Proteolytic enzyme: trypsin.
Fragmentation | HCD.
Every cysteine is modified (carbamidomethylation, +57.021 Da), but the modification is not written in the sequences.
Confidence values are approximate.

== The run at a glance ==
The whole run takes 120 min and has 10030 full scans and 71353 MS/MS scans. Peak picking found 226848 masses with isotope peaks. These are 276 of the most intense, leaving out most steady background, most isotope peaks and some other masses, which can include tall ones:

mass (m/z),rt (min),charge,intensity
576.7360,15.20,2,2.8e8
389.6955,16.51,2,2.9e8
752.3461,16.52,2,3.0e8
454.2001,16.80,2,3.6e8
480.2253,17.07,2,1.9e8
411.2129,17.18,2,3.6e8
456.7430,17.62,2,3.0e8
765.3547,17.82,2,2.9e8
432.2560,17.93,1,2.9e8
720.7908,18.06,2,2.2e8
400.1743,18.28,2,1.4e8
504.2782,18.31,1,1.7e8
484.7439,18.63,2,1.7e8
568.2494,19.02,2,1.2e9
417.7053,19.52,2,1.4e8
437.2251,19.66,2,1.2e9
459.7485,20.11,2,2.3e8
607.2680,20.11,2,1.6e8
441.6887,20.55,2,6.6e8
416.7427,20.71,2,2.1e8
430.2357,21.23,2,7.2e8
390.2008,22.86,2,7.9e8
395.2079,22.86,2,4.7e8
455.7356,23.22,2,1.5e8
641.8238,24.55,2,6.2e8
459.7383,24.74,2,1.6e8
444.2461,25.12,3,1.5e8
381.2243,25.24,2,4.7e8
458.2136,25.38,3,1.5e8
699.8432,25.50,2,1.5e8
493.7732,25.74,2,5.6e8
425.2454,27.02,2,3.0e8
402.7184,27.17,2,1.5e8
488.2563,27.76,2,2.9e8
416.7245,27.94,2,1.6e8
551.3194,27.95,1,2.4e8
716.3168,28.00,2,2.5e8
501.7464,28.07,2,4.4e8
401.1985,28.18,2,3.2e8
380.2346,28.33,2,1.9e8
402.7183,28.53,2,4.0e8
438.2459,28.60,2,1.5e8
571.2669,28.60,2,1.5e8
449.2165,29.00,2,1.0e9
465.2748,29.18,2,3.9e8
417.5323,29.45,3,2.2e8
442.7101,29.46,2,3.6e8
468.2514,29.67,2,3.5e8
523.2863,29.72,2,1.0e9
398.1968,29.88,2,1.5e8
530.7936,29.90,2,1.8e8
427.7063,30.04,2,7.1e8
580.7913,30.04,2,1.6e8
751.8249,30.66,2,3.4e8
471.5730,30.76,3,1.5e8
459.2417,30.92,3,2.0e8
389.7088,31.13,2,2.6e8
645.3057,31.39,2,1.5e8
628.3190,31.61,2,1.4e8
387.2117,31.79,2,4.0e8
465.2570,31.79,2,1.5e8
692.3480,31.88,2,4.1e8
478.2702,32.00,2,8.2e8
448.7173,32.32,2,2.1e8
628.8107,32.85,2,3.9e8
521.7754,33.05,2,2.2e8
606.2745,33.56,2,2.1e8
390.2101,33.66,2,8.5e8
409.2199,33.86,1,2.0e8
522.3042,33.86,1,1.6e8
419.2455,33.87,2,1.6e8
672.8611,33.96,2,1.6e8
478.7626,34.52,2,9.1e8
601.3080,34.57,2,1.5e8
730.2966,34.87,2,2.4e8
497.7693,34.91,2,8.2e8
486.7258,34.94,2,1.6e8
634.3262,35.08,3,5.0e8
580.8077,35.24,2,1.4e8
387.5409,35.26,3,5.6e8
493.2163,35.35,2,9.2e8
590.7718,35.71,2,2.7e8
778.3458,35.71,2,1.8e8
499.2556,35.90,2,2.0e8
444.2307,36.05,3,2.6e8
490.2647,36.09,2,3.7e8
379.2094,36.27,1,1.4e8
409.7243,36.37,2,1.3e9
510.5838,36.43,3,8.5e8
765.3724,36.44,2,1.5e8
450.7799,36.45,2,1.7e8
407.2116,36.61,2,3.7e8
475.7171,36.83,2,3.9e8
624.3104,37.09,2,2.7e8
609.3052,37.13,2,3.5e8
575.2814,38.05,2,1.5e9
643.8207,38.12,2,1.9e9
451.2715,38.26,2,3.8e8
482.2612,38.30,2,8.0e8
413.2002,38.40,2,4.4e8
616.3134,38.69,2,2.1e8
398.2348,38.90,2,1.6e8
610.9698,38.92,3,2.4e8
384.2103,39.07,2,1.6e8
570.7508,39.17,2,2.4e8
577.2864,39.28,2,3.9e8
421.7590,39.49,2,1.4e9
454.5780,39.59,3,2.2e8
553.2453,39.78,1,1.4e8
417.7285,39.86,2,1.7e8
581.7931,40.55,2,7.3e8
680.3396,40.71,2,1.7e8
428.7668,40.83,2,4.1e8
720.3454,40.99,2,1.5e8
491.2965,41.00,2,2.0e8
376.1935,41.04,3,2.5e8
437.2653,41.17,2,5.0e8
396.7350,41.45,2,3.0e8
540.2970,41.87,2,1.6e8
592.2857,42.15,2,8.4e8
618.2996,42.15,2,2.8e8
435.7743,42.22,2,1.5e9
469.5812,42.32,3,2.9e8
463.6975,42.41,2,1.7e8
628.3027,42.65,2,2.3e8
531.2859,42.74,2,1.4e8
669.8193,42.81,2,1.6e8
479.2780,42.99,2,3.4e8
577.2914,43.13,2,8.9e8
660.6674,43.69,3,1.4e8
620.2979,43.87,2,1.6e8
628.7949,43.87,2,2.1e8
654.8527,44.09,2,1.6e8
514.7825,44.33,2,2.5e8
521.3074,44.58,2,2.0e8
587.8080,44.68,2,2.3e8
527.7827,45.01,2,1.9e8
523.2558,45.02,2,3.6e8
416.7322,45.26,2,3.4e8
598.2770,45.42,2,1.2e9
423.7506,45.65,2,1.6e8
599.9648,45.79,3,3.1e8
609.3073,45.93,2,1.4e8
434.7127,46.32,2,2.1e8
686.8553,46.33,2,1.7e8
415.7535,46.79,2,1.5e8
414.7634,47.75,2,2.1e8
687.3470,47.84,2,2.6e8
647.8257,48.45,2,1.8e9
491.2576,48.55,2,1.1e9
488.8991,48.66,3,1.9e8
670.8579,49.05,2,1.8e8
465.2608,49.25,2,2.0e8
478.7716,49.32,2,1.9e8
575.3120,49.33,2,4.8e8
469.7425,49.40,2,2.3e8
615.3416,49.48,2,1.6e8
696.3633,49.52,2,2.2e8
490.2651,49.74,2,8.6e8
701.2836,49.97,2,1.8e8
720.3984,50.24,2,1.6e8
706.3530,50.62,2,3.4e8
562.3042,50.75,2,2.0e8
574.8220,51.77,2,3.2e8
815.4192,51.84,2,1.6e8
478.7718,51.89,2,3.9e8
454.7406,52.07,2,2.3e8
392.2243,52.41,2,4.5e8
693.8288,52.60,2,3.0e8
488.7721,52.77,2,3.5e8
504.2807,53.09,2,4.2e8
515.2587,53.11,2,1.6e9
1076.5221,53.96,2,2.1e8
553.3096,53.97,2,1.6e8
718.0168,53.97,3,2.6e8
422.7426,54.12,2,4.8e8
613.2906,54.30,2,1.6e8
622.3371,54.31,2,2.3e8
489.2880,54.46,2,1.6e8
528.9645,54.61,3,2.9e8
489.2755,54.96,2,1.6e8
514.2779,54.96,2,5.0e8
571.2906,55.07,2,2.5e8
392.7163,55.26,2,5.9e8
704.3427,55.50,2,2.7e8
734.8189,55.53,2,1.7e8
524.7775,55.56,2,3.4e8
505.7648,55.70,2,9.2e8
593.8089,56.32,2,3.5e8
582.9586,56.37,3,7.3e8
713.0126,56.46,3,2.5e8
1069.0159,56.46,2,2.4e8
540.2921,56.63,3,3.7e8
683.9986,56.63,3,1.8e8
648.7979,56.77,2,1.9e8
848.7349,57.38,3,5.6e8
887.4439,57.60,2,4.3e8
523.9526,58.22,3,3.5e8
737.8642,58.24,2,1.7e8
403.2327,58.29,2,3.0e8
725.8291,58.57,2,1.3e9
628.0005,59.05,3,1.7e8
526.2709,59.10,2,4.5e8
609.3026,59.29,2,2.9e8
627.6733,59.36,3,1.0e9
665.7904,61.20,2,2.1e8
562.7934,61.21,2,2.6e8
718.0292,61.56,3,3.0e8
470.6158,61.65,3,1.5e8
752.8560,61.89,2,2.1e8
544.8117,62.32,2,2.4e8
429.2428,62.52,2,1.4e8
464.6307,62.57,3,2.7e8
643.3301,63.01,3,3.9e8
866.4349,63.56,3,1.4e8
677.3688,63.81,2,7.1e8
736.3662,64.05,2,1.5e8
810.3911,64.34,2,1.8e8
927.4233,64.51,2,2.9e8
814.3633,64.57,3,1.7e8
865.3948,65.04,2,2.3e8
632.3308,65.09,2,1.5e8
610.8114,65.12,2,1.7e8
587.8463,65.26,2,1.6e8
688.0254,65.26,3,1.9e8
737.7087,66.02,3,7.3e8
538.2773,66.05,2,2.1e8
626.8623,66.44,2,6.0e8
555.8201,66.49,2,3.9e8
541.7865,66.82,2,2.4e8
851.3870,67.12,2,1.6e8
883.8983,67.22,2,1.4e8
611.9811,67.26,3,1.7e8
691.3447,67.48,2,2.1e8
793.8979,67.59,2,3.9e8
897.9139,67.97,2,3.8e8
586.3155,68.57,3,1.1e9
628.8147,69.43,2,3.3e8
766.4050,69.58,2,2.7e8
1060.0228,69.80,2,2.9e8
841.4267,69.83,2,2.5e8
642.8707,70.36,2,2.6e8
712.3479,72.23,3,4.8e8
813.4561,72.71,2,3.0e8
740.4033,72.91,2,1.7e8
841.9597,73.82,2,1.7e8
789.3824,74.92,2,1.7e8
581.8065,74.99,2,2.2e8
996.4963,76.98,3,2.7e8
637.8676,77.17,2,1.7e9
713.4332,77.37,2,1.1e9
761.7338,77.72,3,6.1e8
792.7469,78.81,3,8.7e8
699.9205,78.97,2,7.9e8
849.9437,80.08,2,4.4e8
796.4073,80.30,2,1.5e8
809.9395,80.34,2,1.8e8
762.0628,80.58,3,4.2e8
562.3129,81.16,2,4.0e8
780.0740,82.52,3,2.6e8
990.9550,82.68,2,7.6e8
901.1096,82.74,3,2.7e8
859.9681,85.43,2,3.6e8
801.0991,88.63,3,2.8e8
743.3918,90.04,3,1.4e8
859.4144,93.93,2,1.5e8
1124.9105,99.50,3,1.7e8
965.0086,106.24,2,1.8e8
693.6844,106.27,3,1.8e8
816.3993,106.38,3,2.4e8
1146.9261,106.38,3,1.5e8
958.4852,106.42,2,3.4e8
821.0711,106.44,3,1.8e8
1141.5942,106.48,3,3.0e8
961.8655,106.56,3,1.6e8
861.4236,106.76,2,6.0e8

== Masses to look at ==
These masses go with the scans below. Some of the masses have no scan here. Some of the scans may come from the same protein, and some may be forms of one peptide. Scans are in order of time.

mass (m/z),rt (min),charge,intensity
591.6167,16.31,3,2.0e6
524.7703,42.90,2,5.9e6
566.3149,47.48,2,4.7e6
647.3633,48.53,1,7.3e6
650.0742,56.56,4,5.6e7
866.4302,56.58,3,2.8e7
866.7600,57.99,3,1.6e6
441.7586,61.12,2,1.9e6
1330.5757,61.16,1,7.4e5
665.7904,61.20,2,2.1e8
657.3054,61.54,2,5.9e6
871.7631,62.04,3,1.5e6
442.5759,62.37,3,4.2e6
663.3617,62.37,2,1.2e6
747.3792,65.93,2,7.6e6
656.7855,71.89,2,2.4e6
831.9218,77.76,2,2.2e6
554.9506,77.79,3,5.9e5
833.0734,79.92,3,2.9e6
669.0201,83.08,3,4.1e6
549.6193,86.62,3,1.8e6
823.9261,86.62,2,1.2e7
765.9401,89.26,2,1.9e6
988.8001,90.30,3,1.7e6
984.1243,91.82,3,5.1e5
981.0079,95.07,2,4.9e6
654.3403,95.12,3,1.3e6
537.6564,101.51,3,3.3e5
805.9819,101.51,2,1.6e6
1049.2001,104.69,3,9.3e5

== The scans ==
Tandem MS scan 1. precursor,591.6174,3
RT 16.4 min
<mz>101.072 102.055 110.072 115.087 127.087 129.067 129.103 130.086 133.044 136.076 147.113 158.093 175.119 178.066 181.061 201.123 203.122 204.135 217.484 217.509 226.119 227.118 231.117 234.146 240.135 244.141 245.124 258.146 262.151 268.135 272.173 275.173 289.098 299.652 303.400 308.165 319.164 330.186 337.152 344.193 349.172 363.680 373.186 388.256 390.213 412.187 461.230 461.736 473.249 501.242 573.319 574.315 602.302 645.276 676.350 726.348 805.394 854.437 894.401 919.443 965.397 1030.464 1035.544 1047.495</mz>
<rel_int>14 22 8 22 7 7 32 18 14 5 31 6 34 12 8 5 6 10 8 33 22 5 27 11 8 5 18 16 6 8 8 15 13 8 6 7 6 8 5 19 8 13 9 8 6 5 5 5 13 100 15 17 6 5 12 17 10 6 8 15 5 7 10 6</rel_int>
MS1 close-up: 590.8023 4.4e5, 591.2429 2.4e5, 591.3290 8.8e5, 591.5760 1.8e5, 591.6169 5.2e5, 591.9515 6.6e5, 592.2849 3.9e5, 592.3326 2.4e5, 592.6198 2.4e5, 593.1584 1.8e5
Best hit: SREQPQQNECQIQK
Reliability: 99%
Interpreted peaks: 101.072 [imm. Q] | 102.055 [imm. E] | 129.103 [y1-H2O] | 130.086 [y1-NH3] | 133.044 [imm. C(cam)] | 147.113 [y1] | 227.118 [b2-NH3] | 244.141 [b2] | 258.146 [y2-NH3] | 275.173 [y2] | 299.652 [b5++] | 363.680 [b6++] | 373.186 [b3] | 388.256 [y3] | 473.249 [a4] | 501.242 [b4] | 676.350 [y5] | 726.348 [b6] | 805.394 [y6] | 919.443 [y7] | 1030.464 [y8-NH3] | 1047.495 [y8]

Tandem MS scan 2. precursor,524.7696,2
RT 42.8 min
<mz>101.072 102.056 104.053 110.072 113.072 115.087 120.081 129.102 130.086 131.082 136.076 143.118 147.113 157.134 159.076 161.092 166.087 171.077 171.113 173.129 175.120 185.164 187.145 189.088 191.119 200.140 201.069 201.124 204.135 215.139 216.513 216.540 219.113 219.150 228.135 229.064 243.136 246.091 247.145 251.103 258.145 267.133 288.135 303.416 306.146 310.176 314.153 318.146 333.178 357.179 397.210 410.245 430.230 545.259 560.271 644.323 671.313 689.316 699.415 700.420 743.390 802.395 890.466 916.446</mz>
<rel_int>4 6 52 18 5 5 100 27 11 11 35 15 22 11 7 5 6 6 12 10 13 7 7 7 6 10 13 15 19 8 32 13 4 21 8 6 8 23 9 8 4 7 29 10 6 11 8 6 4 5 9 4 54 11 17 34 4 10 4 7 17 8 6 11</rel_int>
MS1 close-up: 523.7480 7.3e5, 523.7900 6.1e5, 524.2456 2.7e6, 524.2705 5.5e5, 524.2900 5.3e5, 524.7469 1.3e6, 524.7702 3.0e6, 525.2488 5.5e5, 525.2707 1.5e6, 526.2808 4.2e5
Best hit: GTFVVN[Deamidated]PEGK
Reliability: 99%
Interpreted peaks: 102.056 [imm. E] | 120.081 [imm. F] | 129.102 [y1-H2O] | 130.086 [y1-NH3] | 131.082 [a2] | 147.113 [y1] | 159.076 [b2] | 204.135 [y2] | 288.135 [b3-H2O] | 306.146 [b3] | 314.153 [y6-NH3++] | 333.178 [y3] | 430.230 [y4] | 545.259 [y5] | 644.323 [y6] | 743.390 [y7] | 890.466 [y8]

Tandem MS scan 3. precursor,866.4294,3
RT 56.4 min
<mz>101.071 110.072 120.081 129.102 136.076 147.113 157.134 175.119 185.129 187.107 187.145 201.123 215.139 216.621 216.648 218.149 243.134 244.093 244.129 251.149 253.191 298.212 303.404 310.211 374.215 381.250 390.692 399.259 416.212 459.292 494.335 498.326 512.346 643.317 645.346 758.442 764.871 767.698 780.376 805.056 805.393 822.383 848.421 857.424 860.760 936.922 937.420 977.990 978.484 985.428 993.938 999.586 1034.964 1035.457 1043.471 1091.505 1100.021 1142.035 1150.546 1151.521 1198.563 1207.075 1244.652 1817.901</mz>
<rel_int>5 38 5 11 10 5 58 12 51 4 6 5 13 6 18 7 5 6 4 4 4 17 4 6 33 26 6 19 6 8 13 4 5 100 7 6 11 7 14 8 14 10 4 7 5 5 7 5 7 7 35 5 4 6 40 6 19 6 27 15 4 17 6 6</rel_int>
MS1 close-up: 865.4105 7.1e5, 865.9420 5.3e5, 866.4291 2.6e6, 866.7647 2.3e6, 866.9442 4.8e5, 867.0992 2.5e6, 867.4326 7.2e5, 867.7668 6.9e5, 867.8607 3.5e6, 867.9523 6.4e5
Best hit: AILTLVNNDDRDSYNLHPGDAQR
Reliability: 99%
Interpreted peaks: 101.071 [imm. Q] | 110.072 [imm. H] | 136.076 [imm. Y] | 157.134 [a2] | 175.119 [y1] | 185.129 [b2] | 187.145 [int. LT-CO] | 215.139 [int. LT] | 244.093 [int. GDA] | 251.149 [int. LH] | 298.212 [b3] | 374.215 [y3] | 381.250 [b4-H2O] | 390.692 [y7++] | 399.259 [b4] | 494.335 [b5-H2O] | 512.346 [b5] | 643.317 [y6] | 764.871 [y13++] | 780.376 [y7] | 805.056 [y21+++] | 805.393 [y21+++ 13C] | 822.383 [y14++] | 860.760 [precursor-NH3+++] | 936.922 [y16++] | 937.420 [y16++ 13C] | 977.990 [b17++] | 978.484 [b17++ 13C] | 985.428 [y17-NH3++] | 993.938 [y17++] | 1034.964 [y18-NH3++] | 1035.457 [y18-NH3++ 13C] | 1043.471 [y18++] | 1091.505 [y19-NH3++] | 1100.021 [y19++] | 1142.035 [y20-NH3++] | 1150.546 [y20++] | 1198.563 [y21-NH3++] | 1207.075 [y21++] | 1817.901 [b16]

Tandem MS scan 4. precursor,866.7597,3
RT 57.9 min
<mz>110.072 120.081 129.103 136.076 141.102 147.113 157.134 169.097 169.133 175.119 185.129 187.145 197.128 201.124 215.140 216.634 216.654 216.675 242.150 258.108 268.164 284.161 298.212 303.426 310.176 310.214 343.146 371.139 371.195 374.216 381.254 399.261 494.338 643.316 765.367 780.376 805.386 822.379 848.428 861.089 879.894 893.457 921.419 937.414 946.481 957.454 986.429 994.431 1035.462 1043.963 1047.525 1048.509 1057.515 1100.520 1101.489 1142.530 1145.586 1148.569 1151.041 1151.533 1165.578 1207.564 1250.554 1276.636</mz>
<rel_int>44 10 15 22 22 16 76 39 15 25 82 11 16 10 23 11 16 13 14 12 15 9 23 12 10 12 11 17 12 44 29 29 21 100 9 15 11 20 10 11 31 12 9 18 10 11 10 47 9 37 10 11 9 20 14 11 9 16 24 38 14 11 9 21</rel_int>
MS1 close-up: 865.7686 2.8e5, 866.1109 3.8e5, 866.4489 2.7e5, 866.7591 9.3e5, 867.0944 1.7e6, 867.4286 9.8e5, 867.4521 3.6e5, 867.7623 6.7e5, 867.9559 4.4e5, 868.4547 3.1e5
Relative to scan 3, the neutral mass is about 0.99 Da heavier. Recurring here: that scan's b2, b3, b4, y1, y3, y6, y7 and y14++. Moved by the same mass, divided by the ion's charge: scan 3's y16++ to 937.414, y17++ to 994.431, y18++ to 1043.963, y21++ to 1207.564, y21+++ to 805.386.
Best hit: AILTLVNN[Deamidated]DDRDSYNLHPGDAQR
Reliability: 95%
Interpreted peaks: 110.072 [imm. H] | 136.076 [imm. Y] | 157.134 [a2] | 175.119 [y1] | 185.129 [b2] | 187.145 [int. LT-CO] | 197.128 [int. LT-H2O] | 215.140 [int. LT] | 298.212 [b3] | 374.216 [y3] | 381.254 [b4-H2O] | 399.261 [b4] | 494.338 [b5-H2O] | 643.316 [y6] | 780.376 [y7] | 805.386 [y21+++] | 822.379 [y14++] | 861.089 [precursor-NH3+++] | 879.894 [y15++] | 893.457 [y8] | 937.414 [y16++] | 994.431 [y17++] | 1043.963 [y18++] | 1207.564 [y21++]

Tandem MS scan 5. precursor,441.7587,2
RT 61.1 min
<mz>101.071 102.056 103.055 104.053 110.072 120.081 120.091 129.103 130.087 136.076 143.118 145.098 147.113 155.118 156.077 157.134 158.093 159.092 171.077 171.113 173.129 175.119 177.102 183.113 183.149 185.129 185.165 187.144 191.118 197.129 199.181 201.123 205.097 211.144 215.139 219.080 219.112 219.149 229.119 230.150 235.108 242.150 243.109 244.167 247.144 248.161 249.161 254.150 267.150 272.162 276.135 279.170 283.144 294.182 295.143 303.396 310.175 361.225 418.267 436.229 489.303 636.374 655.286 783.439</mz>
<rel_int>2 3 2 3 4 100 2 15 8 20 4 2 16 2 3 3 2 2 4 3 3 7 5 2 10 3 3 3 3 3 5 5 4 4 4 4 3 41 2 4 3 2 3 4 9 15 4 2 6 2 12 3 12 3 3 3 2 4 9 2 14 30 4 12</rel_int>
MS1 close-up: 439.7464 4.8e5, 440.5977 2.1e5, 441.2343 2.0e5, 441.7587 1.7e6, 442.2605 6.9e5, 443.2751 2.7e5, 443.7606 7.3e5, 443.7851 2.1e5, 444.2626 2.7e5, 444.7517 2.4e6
Best hit: VFFAGLTK
Reliability: 99%
Interpreted peaks: 120.081 [imm. F] | 129.103 [y1-H2O] | 130.087 [y1-NH3] | 143.118 [int. GL-CO] | 147.113 [y1] | 171.113 [int. GL] | 187.144 [int. LT-CO] | 191.118 [int. FA-CO] | 197.129 [int. LT-H2O] | 201.123 [y4-NH3++] | 215.139 [int. LT] | 219.112 [int. FA] | 219.149 [a2] | 230.150 [y2-H2O] | 242.150 [int. AGL] | 247.144 [b2] | 248.161 [y2] | 254.150 [int. GLT-H2O] | 267.150 [int. FF-CO] | 272.162 [int. GLT] | 276.135 [int. FAG] | 295.143 [int. FF] | 310.175 [y6-NH3++] | 418.267 [y4] | 489.303 [y5] | 636.374 [y6] | 783.439 [y7]

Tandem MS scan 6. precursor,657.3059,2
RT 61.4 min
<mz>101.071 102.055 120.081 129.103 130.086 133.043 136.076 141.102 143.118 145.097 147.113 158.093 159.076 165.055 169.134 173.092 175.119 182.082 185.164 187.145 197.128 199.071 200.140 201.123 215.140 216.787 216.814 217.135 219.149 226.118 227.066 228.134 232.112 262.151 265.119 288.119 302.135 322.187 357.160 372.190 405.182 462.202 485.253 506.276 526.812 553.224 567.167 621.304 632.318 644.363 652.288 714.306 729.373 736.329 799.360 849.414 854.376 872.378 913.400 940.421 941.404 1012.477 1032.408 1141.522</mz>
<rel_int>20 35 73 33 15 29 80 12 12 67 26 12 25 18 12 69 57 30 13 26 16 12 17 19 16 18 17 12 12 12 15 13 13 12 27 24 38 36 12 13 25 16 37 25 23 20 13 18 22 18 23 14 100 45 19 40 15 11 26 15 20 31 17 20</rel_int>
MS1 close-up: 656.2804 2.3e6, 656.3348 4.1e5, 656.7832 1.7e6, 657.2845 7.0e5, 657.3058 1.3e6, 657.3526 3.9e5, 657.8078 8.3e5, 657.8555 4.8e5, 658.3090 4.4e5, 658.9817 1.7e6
Best hit: TAEYIDDIMSR
Reliability: 99%
Interpreted peaks: 102.055 [imm. E] | 136.076 [imm. Y] | 145.097 [a2] | 158.093 [y1-NH3] | 173.092 [b2] | 175.119 [y1] | 262.151 [y2] | 302.135 [b3] | 506.276 [y4] | 621.304 [y5] | 736.329 [y6] | 849.414 [y7] | 1012.477 [y8] | 1141.522 [y9]

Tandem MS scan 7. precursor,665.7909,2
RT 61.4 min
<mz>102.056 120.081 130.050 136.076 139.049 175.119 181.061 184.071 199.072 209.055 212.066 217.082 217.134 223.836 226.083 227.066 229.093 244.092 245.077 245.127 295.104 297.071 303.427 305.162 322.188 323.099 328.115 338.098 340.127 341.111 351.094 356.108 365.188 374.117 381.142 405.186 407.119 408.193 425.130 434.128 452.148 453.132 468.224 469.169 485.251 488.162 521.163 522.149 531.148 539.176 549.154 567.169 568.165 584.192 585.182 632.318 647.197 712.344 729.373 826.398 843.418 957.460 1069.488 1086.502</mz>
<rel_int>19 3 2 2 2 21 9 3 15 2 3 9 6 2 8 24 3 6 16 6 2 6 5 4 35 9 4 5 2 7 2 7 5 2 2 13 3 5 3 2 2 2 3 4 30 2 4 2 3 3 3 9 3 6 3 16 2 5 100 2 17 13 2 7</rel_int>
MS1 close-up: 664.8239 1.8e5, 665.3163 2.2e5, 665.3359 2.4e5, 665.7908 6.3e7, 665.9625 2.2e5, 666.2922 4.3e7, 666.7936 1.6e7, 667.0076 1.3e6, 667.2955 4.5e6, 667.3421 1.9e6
Best hit: EDENNPFYFR
Reliability: 99%
Interpreted peaks: 102.056 [a1] | 120.081 [imm. F] | 136.076 [imm. Y] | 175.119 [y1] | 217.082 [a2] | 217.134 [int. PF-CO] | 226.083 [int. EN-H2O] | 227.066 [b2-H2O] | 229.093 [int. NN] | 244.092 [int. EN] | 245.077 [b2] | 245.127 [int. PF] | 305.162 [y2-NH3] | 322.188 [y2] | 356.108 [b3-H2O] | 365.188 [y5++] | 374.117 [b3] | 408.193 [int. PFY] | 468.224 [y3-NH3] | 485.251 [y3] | 488.162 [b4] | 584.192 [b5-H2O] | 585.182 [b5-NH3] | 632.318 [y4] | 712.344 [y5-NH3] | 729.373 [y5] | 843.418 [y6] | 957.460 [y7] | 1086.502 [y8]

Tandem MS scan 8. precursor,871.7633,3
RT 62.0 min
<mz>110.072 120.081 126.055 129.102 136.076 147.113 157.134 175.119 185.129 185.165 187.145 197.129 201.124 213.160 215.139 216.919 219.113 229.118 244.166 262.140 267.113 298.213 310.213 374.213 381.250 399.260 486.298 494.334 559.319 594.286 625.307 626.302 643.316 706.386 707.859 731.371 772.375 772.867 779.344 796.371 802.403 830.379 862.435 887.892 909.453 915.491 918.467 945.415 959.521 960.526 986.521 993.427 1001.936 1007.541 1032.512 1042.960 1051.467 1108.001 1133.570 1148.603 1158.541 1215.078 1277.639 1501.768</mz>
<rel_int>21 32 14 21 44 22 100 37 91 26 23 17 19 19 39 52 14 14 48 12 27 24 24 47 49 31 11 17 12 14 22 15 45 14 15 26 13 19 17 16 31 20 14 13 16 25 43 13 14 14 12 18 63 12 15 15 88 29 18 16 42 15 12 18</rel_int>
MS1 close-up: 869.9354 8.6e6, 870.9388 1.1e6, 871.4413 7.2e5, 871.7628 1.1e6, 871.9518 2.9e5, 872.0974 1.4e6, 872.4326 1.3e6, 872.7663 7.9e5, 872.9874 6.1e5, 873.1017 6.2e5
Against scan 3, this peptide measures about 16.00 Da heavier. Shared peaks include that scan's b2, b3, b4, y1, y3 and y6. Moved by the same mass, divided by the ion's charge: that scan's y7 to 796.371, y13++ to 772.867, y14++ to 830.379, y17++ to 1001.936, y18++ to 1051.467.
Best hit: AILTLVNNDDRDSYNLH[Oxidation]PGDAQR
Reliability: 90%
Interpreted peaks: 110.072 [imm. H] | 136.076 [imm. Y] | 157.134 [a2] | 175.119 [y1] | 185.129 [b2] | 185.165 [int. LV-CO] | 187.145 [int. LT-CO] | 197.129 [int. LT-H2O] | 213.160 [int. LV] | 215.139 [int. LT] | 298.213 [b3] | 374.213 [y3] | 381.250 [b4-H2O] | 399.260 [b4] | 494.334 [b5-H2O] | 625.307 [y6-H2O] | 643.316 [y6] | 772.867 [y13++] | 779.344 [y7-NH3] | 796.371 [y7] | 830.379 [y14++] | 887.892 [y15++] | 909.453 [y8] | 993.427 [y17-NH3++] | 1001.936 [y17++] | 1042.960 [y18-NH3++] | 1051.467 [y18++] | 1108.001 [y19++] | 1158.541 [y20++] | 1215.078 [y21++]

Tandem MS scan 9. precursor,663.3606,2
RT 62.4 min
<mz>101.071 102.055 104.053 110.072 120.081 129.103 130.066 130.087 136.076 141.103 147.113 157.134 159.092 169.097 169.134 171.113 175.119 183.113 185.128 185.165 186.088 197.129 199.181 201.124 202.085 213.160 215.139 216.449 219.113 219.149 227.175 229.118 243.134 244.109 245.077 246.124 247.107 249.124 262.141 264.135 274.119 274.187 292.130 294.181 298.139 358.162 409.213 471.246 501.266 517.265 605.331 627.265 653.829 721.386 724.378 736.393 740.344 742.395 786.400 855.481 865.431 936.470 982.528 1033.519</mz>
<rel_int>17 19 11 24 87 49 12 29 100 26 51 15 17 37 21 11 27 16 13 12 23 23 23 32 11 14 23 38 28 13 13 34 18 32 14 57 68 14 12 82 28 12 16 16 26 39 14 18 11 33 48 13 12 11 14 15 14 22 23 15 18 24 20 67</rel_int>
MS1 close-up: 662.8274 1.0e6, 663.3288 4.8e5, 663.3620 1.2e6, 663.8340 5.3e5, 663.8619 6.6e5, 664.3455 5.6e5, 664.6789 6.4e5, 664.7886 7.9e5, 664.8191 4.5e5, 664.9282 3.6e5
Best hit: LDELLHPVFDK
Reliability: 99%
Interpreted peaks: 102.055 [imm. E] | 110.072 [imm. H] | 120.081 [imm. F] | 129.103 [y1-H2O] | 130.087 [y1-NH3] | 147.113 [y1] | 201.124 [a2] | 229.118 [b2] | 262.141 [y2] | 358.162 [b3] | 409.213 [y3] | 471.246 [b4] | 605.331 [y5] | 721.386 [b6] | 724.378 [y6-H2O] | 742.395 [y6] | 855.481 [y7]
Likely co-fragmented peptide: QYPAEAEELFK (2+), giving 292.130 [b2] | 294.181 [y2] | 736.393 [y6] | 865.431 [y7] | 936.470 [y8] | 1033.519 [y9]

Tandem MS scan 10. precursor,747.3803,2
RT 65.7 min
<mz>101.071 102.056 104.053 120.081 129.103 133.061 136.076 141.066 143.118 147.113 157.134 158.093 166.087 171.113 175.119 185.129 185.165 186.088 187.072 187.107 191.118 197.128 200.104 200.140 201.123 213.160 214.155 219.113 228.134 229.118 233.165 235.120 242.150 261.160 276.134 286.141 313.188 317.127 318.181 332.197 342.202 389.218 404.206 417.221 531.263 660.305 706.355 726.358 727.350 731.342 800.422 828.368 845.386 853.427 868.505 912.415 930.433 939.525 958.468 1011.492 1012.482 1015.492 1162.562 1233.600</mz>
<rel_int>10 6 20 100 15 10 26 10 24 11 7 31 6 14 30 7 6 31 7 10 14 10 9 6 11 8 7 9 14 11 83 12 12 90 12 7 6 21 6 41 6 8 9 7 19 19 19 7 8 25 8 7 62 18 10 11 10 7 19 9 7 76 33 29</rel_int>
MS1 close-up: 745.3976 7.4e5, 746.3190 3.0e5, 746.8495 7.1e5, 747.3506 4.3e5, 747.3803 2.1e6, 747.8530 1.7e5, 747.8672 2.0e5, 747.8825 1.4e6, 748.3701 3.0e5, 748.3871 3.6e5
Best hit: FLAFGINAENNQR
Reliability: 99%
Interpreted peaks: 101.071 [imm. Q] | 102.056 [imm. E] | 120.081 [imm. F] | 143.118 [int. GI-CO] | 157.134 [int. LA-CO] | 158.093 [y1-NH3] | 171.113 [int. GI] | 175.119 [y1] | 185.129 [int. LA] | 186.088 [int. NA] | 191.118 [int. AF-CO] | 200.140 [int. IN-CO] | 219.113 [int. AF] | 228.134 [int. IN] | 233.165 [a2] | 261.160 [b2] | 276.134 [int. AFG] | 318.181 [int. FGI] | 332.197 [b3] | 389.218 [int. LAFG] | 417.221 [y3] | 531.263 [y4] | 660.305 [y5] | 731.342 [y6] | 828.368 [y7-NH3] | 845.386 [y7] | 958.468 [y8] | 1015.492 [y9] | 1162.562 [y10] | 1233.600 [y11]

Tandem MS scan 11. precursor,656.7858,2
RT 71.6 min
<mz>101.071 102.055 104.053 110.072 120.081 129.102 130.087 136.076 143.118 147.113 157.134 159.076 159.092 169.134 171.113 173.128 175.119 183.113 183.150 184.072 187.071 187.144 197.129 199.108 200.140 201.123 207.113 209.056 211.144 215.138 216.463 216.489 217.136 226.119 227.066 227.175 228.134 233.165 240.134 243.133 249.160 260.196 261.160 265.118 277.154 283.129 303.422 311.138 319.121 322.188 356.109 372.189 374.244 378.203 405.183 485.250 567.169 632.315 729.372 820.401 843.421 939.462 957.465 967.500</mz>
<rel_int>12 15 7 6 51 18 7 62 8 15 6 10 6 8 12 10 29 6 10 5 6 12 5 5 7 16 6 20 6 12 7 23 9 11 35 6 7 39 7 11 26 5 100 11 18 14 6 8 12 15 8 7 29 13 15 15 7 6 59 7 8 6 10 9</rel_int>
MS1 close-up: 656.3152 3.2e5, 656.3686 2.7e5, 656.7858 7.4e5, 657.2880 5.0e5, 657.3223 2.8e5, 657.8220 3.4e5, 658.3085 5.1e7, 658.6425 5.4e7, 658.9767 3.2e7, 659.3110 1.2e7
Compared with scan 7, the neutral mass is about 18.01 Da lighter. Shared peaks include scan 7's y1, y2, y3, y4, y5, y6 and y7. Moved by the same mass: that scan's b2 to 227.066, b3 to 356.109.
Best hit: ED[Dehydrated]ENNPFYFR
Reliability: 60%
Also possible: E[Dehydrated]DENNPFYFR (25%)
Interpreted peaks under the best match: 102.055 [a1] | 120.081 [imm. F] | 136.076 [imm. Y] | 175.119 [y1] | 209.056 [b2-H2O] | 227.066 [b2] | 322.188 [y2] | 356.109 [b3] | 485.250 [y3] | 567.169 [b5-NH3] | 632.315 [y4] | 729.372 [y5] | 843.421 [y6] | 957.465 [y7]

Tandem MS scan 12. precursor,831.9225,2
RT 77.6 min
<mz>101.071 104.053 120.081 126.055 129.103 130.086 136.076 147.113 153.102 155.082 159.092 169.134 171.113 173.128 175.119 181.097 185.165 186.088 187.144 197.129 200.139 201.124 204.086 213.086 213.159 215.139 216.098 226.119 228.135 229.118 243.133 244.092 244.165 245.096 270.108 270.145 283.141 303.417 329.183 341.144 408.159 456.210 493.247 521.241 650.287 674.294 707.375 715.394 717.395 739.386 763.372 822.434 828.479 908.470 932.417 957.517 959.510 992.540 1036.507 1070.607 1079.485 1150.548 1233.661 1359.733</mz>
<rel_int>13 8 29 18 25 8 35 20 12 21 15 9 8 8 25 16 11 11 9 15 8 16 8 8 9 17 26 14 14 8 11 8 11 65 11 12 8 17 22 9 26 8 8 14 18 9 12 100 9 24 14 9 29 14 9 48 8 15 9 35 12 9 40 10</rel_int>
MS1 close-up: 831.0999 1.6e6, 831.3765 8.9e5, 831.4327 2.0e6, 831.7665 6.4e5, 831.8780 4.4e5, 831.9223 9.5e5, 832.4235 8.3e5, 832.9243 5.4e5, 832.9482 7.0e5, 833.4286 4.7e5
Best hit: ANPM[Oxidation]YLELPVMAAAR
Reliability: 99%
Interpreted peaks: 104.053 [imm. M] | 136.076 [imm. Y] | 175.119 [y1] | 186.088 [b2] | 283.141 [b3] | 408.159 [int. PM[Oxidation]Y] | 521.241 [int. PM[Oxidation]YL] | 650.287 [int. PM[Oxidation]YLE] | 715.394 [y7] | 739.386 [y13++] | 763.372 [int. PM[Oxidation]YLEL] | 828.479 [y8] | 957.517 [y9] | 1070.607 [y10] | 1233.661 [y11]

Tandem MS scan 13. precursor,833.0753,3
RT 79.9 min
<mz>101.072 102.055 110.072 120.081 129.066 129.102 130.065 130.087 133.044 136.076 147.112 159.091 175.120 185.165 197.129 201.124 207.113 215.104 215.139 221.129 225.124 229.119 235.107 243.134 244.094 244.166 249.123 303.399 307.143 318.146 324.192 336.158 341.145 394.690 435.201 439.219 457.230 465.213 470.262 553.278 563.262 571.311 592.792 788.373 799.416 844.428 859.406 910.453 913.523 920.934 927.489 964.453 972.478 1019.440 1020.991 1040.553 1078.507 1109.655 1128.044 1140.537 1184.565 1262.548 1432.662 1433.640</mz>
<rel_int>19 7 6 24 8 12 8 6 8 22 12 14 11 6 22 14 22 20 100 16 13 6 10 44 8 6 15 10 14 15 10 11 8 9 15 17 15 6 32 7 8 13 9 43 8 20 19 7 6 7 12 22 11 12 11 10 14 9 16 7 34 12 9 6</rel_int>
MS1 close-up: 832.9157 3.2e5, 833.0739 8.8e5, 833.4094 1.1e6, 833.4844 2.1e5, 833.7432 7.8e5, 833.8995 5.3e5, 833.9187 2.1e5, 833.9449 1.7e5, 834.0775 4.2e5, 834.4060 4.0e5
Best hit: EIVDISGLTHGIGWCAPQQGACK
Reliability: 99%
Interpreted peaks: 101.072 [imm. Q] | 102.055 [a1] | 110.072 [imm. H] | 129.066 [int. GA] | 129.102 [y1-H2O] | 130.087 [y1-NH3] | 133.044 [imm. C(cam)] | 147.112 [y1] | 159.091 [imm. W] | 201.124 [int. IS] | 215.104 [int. VD] | 215.139 [a2] | 225.124 [b2-H2O] | 229.119 [int. DI] | 243.134 [b2] | 307.143 [y2] | 324.192 [b3-H2O] | 394.690 [y7++] | 435.201 [y4] | 439.219 [b4-H2O] | 457.230 [b4] | 563.262 [y5] | 788.373 [y7] | 859.406 [y8] | 920.934 [y17++] | 964.453 [y18++] | 1019.440 [y9] | 1020.991 [y19++] | 1078.507 [y20++] | 1128.044 [y21++] | 1262.548 [y11]

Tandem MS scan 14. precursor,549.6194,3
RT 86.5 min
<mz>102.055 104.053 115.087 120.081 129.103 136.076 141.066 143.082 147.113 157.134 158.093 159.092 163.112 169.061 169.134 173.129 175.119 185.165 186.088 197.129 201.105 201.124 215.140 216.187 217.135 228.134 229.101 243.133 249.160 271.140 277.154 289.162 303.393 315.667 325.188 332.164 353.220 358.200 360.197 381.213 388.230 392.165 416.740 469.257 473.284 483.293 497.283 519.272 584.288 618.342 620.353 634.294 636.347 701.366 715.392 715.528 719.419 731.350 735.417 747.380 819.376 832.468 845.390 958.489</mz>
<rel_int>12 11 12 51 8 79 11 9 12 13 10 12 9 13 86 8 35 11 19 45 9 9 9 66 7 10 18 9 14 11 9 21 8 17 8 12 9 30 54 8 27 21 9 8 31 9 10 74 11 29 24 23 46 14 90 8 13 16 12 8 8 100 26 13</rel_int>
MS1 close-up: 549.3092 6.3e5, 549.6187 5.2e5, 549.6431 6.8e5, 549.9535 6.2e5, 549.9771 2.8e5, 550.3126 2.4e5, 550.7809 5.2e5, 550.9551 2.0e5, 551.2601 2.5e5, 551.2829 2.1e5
Compared with scan 12, this peptide measures about 15.99 Da lighter. Recurring here: scan 12's b2, y1 and y7.
Best hit: ANPMYLELPVMAAAR
Reliability: 99%
Interpreted peaks: 102.055 [imm. E] | 104.053 [imm. M] | 136.076 [imm. Y] | 158.093 [a2] | 169.061 [b2-NH3] | 175.119 [y1] | 186.088 [b2] | 358.200 [y7++] | 388.230 [y4] | 392.165 [int. PMY] | 519.272 [y5] | 618.342 [y6] | 634.294 [int. PMYLE] | 715.392 [y7] | 747.380 [int. PMYLEL] | 819.376 [b7]
Likely co-fragmented peptide: VNGVLM[Oxidation]ALPVYLAGGR (3+), giving 271.140 [b3] | 289.162 [y3] | 360.197 [y4] | 473.284 [y5] | 483.293 [b5] | 636.347 [y6] | 701.366 [b7] | 735.417 [y7] | 832.468 [y8]

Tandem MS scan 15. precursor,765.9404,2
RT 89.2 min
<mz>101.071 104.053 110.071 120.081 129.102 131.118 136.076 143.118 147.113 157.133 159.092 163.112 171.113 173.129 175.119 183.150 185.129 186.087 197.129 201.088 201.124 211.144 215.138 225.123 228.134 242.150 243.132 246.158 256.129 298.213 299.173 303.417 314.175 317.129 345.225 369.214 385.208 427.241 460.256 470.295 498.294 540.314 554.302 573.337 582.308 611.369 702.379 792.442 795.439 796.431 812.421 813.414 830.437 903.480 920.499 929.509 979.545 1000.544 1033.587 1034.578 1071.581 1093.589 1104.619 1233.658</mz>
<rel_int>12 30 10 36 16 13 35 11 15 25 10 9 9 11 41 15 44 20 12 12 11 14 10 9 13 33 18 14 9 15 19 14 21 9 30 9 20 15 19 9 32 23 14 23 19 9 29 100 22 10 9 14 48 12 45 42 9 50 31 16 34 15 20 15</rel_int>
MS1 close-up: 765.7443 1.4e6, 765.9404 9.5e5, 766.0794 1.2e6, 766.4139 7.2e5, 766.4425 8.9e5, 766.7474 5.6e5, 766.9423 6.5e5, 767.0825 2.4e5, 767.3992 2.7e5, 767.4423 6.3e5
Best hit: ALIEAIQPLPFYR
Reliability: 99%
Interpreted peaks: 101.071 [imm. Q] | 120.081 [imm. F] | 136.076 [imm. Y] | 157.133 [a2] | 175.119 [y1] | 185.129 [b2] | 298.213 [b3] | 470.295 [a5] | 498.294 [b5] | 582.308 [y4] | 792.442 [y6] | 903.480 [y7-NH3] | 920.499 [y7] | 1033.587 [y8] | 1104.619 [y9] | 1233.658 [y10]

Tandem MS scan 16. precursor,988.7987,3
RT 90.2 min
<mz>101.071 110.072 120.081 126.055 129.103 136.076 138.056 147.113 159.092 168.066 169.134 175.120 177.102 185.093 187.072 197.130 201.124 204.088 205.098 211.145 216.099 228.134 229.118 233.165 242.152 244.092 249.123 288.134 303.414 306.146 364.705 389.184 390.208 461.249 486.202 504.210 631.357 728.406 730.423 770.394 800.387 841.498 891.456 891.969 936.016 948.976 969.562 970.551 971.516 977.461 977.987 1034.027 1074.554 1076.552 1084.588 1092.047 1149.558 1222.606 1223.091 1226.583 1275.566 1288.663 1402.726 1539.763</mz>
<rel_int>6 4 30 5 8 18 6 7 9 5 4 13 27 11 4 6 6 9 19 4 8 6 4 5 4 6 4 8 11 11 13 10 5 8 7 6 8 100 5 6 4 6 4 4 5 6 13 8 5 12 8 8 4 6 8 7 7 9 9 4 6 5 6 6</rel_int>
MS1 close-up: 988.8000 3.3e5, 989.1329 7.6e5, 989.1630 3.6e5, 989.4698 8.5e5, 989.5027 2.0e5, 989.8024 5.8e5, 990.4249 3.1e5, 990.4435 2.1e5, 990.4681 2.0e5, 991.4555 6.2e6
Best hit: no peptide assigned

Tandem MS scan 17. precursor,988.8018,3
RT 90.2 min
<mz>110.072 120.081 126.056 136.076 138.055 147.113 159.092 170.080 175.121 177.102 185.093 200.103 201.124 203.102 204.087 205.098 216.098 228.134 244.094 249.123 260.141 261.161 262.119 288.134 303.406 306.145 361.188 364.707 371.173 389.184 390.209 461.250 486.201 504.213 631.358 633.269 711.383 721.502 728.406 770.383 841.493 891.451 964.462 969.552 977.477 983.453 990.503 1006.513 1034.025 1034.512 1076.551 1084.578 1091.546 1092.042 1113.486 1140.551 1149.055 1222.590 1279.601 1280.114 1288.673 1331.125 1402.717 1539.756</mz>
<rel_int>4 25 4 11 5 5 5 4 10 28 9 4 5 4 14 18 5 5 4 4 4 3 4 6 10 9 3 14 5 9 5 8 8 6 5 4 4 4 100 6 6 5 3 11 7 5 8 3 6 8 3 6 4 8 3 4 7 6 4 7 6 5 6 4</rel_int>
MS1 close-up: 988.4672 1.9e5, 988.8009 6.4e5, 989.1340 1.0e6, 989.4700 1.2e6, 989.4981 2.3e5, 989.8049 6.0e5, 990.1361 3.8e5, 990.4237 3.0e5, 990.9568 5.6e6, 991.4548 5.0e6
Best hit: unassigned

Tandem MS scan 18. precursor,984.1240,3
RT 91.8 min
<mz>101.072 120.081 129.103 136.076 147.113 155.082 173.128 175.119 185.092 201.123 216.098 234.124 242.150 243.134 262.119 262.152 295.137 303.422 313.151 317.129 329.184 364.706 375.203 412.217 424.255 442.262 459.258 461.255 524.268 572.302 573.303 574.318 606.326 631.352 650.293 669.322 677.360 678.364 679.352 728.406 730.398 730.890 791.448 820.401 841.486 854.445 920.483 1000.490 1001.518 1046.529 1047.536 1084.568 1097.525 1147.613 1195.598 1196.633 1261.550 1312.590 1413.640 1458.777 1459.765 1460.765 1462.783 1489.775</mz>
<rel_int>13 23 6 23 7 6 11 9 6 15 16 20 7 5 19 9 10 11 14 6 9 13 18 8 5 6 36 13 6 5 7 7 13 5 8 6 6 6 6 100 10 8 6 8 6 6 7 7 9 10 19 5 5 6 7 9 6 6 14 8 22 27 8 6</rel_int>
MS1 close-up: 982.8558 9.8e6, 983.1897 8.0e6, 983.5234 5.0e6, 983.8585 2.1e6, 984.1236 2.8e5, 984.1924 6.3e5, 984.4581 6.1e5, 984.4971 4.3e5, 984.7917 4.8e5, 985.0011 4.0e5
Best hit: GFTTNFDDLGQTDGSYFDQIPGLASQR
Reliability: 60%
Interpreted peaks: 101.072 [imm. Q] | 120.081 [imm. F] | 136.076 [imm. Y] | 175.119 [y1] | 242.150 [int. GLA] | 329.184 [int. GLAS] | 364.706 [y7++] | 631.352 [y6] | 650.293 [b6-H2O] | 728.406 [y7] | 841.486 [y8] | 1084.568 [y10]

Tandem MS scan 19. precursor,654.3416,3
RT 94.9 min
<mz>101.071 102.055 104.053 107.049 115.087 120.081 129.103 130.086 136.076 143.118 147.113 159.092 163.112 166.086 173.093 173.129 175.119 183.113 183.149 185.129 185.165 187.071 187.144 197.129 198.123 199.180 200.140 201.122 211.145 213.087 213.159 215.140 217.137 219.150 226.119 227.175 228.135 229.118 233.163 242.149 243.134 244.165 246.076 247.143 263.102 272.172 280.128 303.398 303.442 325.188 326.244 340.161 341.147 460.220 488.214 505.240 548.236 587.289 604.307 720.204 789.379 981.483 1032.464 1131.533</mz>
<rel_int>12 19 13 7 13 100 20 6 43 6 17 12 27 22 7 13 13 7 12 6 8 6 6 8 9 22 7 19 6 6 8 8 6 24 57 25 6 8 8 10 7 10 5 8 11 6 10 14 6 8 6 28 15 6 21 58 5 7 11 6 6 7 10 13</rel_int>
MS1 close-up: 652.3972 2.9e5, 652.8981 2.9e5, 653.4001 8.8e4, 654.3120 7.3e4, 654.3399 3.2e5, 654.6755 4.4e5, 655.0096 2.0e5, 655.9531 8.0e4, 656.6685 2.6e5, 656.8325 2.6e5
Best hit: VFDGELQEGGVLIVPQNF
Reliability: 99%
Interpreted peaks: 101.071 [imm. Q] | 102.055 [imm. E] | 120.081 [imm. F] | 166.086 [y1] | 219.150 [a2] | 247.143 [b2] | 263.102 [y2-NH3] | 280.128 [y2] | 325.188 [int. VPQ] | 326.244 [int. VLI] | 340.161 [int. PQN] | 488.214 [y4-NH3] | 505.240 [y4] | 548.236 [b5] | 604.307 [y5] | 789.379 [b7] | 1032.464 [b10] | 1131.533 [b11]

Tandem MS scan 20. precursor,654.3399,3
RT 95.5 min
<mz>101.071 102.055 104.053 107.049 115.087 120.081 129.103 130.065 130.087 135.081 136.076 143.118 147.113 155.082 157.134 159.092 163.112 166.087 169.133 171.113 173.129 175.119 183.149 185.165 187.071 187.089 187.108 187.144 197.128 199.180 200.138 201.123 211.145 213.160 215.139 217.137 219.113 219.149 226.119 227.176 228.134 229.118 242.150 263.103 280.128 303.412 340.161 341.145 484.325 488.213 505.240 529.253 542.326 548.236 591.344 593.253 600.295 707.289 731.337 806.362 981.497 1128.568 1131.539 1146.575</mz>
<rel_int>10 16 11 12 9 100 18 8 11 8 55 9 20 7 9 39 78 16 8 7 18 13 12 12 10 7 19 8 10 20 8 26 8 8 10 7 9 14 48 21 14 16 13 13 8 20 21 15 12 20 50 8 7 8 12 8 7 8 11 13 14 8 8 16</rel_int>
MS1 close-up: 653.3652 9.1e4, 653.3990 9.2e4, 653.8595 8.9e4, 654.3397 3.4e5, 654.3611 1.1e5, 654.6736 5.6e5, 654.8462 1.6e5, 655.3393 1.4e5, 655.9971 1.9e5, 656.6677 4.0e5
The same precursor as scan 19. Recurring here: scan 19's b5, b11, y1, y2 and y4.
Best hit: VFDGELQEGGVLIVPQNF
Reliability: 90%
Interpreted peaks: 101.071 [imm. Q] | 102.055 [imm. E] | 120.081 [imm. F] | 166.087 [y1] | 219.149 [a2] | 263.103 [y2-NH3] | 280.128 [y2] | 340.161 [int. PQN] | 488.213 [y4-NH3] | 505.240 [y4] | 548.236 [b5] | 1131.539 [b11]

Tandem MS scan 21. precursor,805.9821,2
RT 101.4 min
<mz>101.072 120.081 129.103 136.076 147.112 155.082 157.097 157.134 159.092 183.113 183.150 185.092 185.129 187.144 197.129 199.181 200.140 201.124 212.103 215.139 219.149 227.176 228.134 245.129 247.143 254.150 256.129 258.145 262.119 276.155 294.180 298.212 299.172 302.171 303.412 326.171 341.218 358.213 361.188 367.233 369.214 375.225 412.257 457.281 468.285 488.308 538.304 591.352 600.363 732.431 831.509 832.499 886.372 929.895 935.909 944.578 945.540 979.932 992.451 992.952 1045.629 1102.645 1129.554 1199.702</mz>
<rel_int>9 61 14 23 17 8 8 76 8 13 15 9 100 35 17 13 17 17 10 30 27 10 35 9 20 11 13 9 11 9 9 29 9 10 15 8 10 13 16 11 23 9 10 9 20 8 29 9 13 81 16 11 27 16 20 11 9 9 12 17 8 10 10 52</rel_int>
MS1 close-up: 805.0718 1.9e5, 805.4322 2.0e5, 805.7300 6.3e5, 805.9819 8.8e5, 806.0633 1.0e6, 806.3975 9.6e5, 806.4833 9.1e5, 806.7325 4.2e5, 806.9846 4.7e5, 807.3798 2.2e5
Best hit: AILNPGTLVPFLVEK
Reliability: 99%
Interpreted peaks: 120.081 [imm. F] | 129.103 [y1-H2O] | 147.112 [y1] | 155.082 [int. PG] | 157.134 [a2] | 185.129 [b2] | 187.144 [int. TL-CO] | 197.129 [int. VP] | 199.181 [int. IL-CO] | 200.140 [int. LN-CO] | 212.103 [int. NP] | 215.139 [int. TL] | 227.176 [int. IL] | 228.134 [int. LN] | 245.129 [int. PF] | 256.129 [int. PGT] | 258.145 [y2-H2O] | 276.155 [y2] | 298.212 [b3] | 341.218 [int. ILN] | 358.213 [int. PFL] | 369.214 [int. PGTL] | 375.225 [y3] | 412.257 [b4] | 457.281 [int. LVPF] | 468.285 [int. PGTLV] | 488.308 [y4] | 591.352 [y11-H2O++] | 600.363 [y11++] | 732.431 [y6] | 831.509 [y7] | 944.578 [y8] | 1045.629 [y9] | 1102.645 [y10] | 1199.702 [y11]

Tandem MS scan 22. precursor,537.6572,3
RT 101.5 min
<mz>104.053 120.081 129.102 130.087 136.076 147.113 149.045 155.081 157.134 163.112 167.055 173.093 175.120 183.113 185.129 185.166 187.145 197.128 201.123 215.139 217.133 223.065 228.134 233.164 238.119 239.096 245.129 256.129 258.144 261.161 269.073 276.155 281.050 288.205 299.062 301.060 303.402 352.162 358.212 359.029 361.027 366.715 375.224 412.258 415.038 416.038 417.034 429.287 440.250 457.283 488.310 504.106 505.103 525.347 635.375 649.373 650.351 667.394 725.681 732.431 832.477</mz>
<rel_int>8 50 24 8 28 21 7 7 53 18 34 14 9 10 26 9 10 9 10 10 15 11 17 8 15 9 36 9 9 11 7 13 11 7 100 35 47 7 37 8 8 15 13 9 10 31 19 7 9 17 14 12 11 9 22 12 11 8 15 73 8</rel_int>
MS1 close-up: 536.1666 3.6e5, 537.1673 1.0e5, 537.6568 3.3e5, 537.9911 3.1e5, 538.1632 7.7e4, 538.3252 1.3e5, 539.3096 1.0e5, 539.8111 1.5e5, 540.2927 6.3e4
The same neutral mass as scan 21, in a different charge state and at about the same time. The peaks in common include that scan's b2, b4, y1, y2, y3, y4 and y6.
Best hit: AILNPGTLVPFLVEK
Reliability: 99%
Interpreted peaks: 120.081 [imm. F] | 129.102 [y1-H2O] | 130.087 [y1-NH3] | 147.113 [y1] | 157.134 [a2] | 185.129 [b2] | 238.119 [int. PGT-H2O] | 256.129 [int. PGT] | 258.144 [y2-H2O] | 276.155 [y2] | 358.212 [int. PFL] | 366.715 [y6++] | 375.224 [y3] | 412.258 [b4] | 457.283 [int. LVPF] | 488.310 [y4] | 635.375 [y5] | 649.373 [b7-H2O] | 650.351 [b7-NH3] | 732.431 [y6]

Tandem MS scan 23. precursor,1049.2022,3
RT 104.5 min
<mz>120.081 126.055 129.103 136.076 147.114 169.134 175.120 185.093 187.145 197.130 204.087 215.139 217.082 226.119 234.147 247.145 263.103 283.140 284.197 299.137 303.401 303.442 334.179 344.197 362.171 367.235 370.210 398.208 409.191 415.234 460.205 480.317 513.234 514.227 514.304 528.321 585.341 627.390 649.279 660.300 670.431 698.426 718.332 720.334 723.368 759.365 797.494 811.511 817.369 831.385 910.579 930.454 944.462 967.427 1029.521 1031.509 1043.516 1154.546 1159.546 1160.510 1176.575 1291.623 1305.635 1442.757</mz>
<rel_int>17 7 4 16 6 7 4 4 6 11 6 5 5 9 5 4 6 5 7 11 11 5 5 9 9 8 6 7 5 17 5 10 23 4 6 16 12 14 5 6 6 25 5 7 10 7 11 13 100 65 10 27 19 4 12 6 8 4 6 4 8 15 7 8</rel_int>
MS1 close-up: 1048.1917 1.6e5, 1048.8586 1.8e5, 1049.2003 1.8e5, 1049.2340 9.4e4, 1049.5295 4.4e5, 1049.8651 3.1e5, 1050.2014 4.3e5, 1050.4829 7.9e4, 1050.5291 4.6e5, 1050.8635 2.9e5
Best hit: LGIPVFGIVDTNSDPTNVDFVIPANDDATK with an M+1 precursor
Reliability: 85%
Interpreted peaks: 120.081 [imm. F] | 129.103 [y1-H2O] | 147.114 [y1] | 283.140 [int. PAN] | 284.197 [b3] | 344.197 [int. PVF] | 362.171 [int. VDF] | 367.235 [int. GIPV] | 480.317 [b5] | 514.304 [int. PVFGI] | 627.390 [b6] | 797.494 [b8] | 831.385 [y8] | 944.462 [y9] | 1043.516 [y10] | 1305.635 [y12]

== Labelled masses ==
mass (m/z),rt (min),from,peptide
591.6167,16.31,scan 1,SREQPQQNECQIQK
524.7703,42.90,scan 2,GTFVVN[Deamidated]PEGK
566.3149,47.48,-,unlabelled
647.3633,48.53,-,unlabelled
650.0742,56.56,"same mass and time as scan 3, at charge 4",AILTLVNNDDRDSYNLHPGDAQR
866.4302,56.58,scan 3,AILTLVNNDDRDSYNLHPGDAQR
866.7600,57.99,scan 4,AILTLVNN[Deamidated]DDRDSYNLHPGDAQR
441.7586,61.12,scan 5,VFFAGLTK
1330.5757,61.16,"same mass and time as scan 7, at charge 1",EDENNPFYFR
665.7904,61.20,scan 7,EDENNPFYFR
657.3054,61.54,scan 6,TAEYIDDIMSR
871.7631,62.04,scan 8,AILTLVNNDDRDSYNLH[Oxidation]PGDAQR
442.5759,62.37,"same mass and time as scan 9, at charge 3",LDELLHPVFDK
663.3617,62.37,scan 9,LDELLHPVFDK
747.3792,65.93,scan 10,FLAFGINAENNQR
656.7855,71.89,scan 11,ED[Dehydrated]ENNPFYFR (site uncertain)
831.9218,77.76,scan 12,ANPM[Oxidation]YLELPVMAAAR
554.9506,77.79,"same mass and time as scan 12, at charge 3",ANPM[Oxidation]YLELPVMAAAR
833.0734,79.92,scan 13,EIVDISGLTHGIGWCAPQQGACK
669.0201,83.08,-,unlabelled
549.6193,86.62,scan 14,ANPMYLELPVMAAAR
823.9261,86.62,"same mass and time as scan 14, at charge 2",ANPMYLELPVMAAAR
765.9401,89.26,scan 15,ALIEAIQPLPFYR
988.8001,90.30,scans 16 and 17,unlabelled
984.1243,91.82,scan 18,GFTTNFDDLGQTDGSYFDQIPGLASQR (uncertain)
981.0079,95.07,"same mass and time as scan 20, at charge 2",VFDGELQEGGVLIVPQNF
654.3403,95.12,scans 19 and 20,VFDGELQEGGVLIVPQNF
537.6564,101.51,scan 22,AILNPGTLVPFLVEK
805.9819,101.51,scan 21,AILNPGTLVPFLVEK
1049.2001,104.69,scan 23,LGIPVFGIVDTNSDPTNVDFVIPANDDATK with an M+1 precursor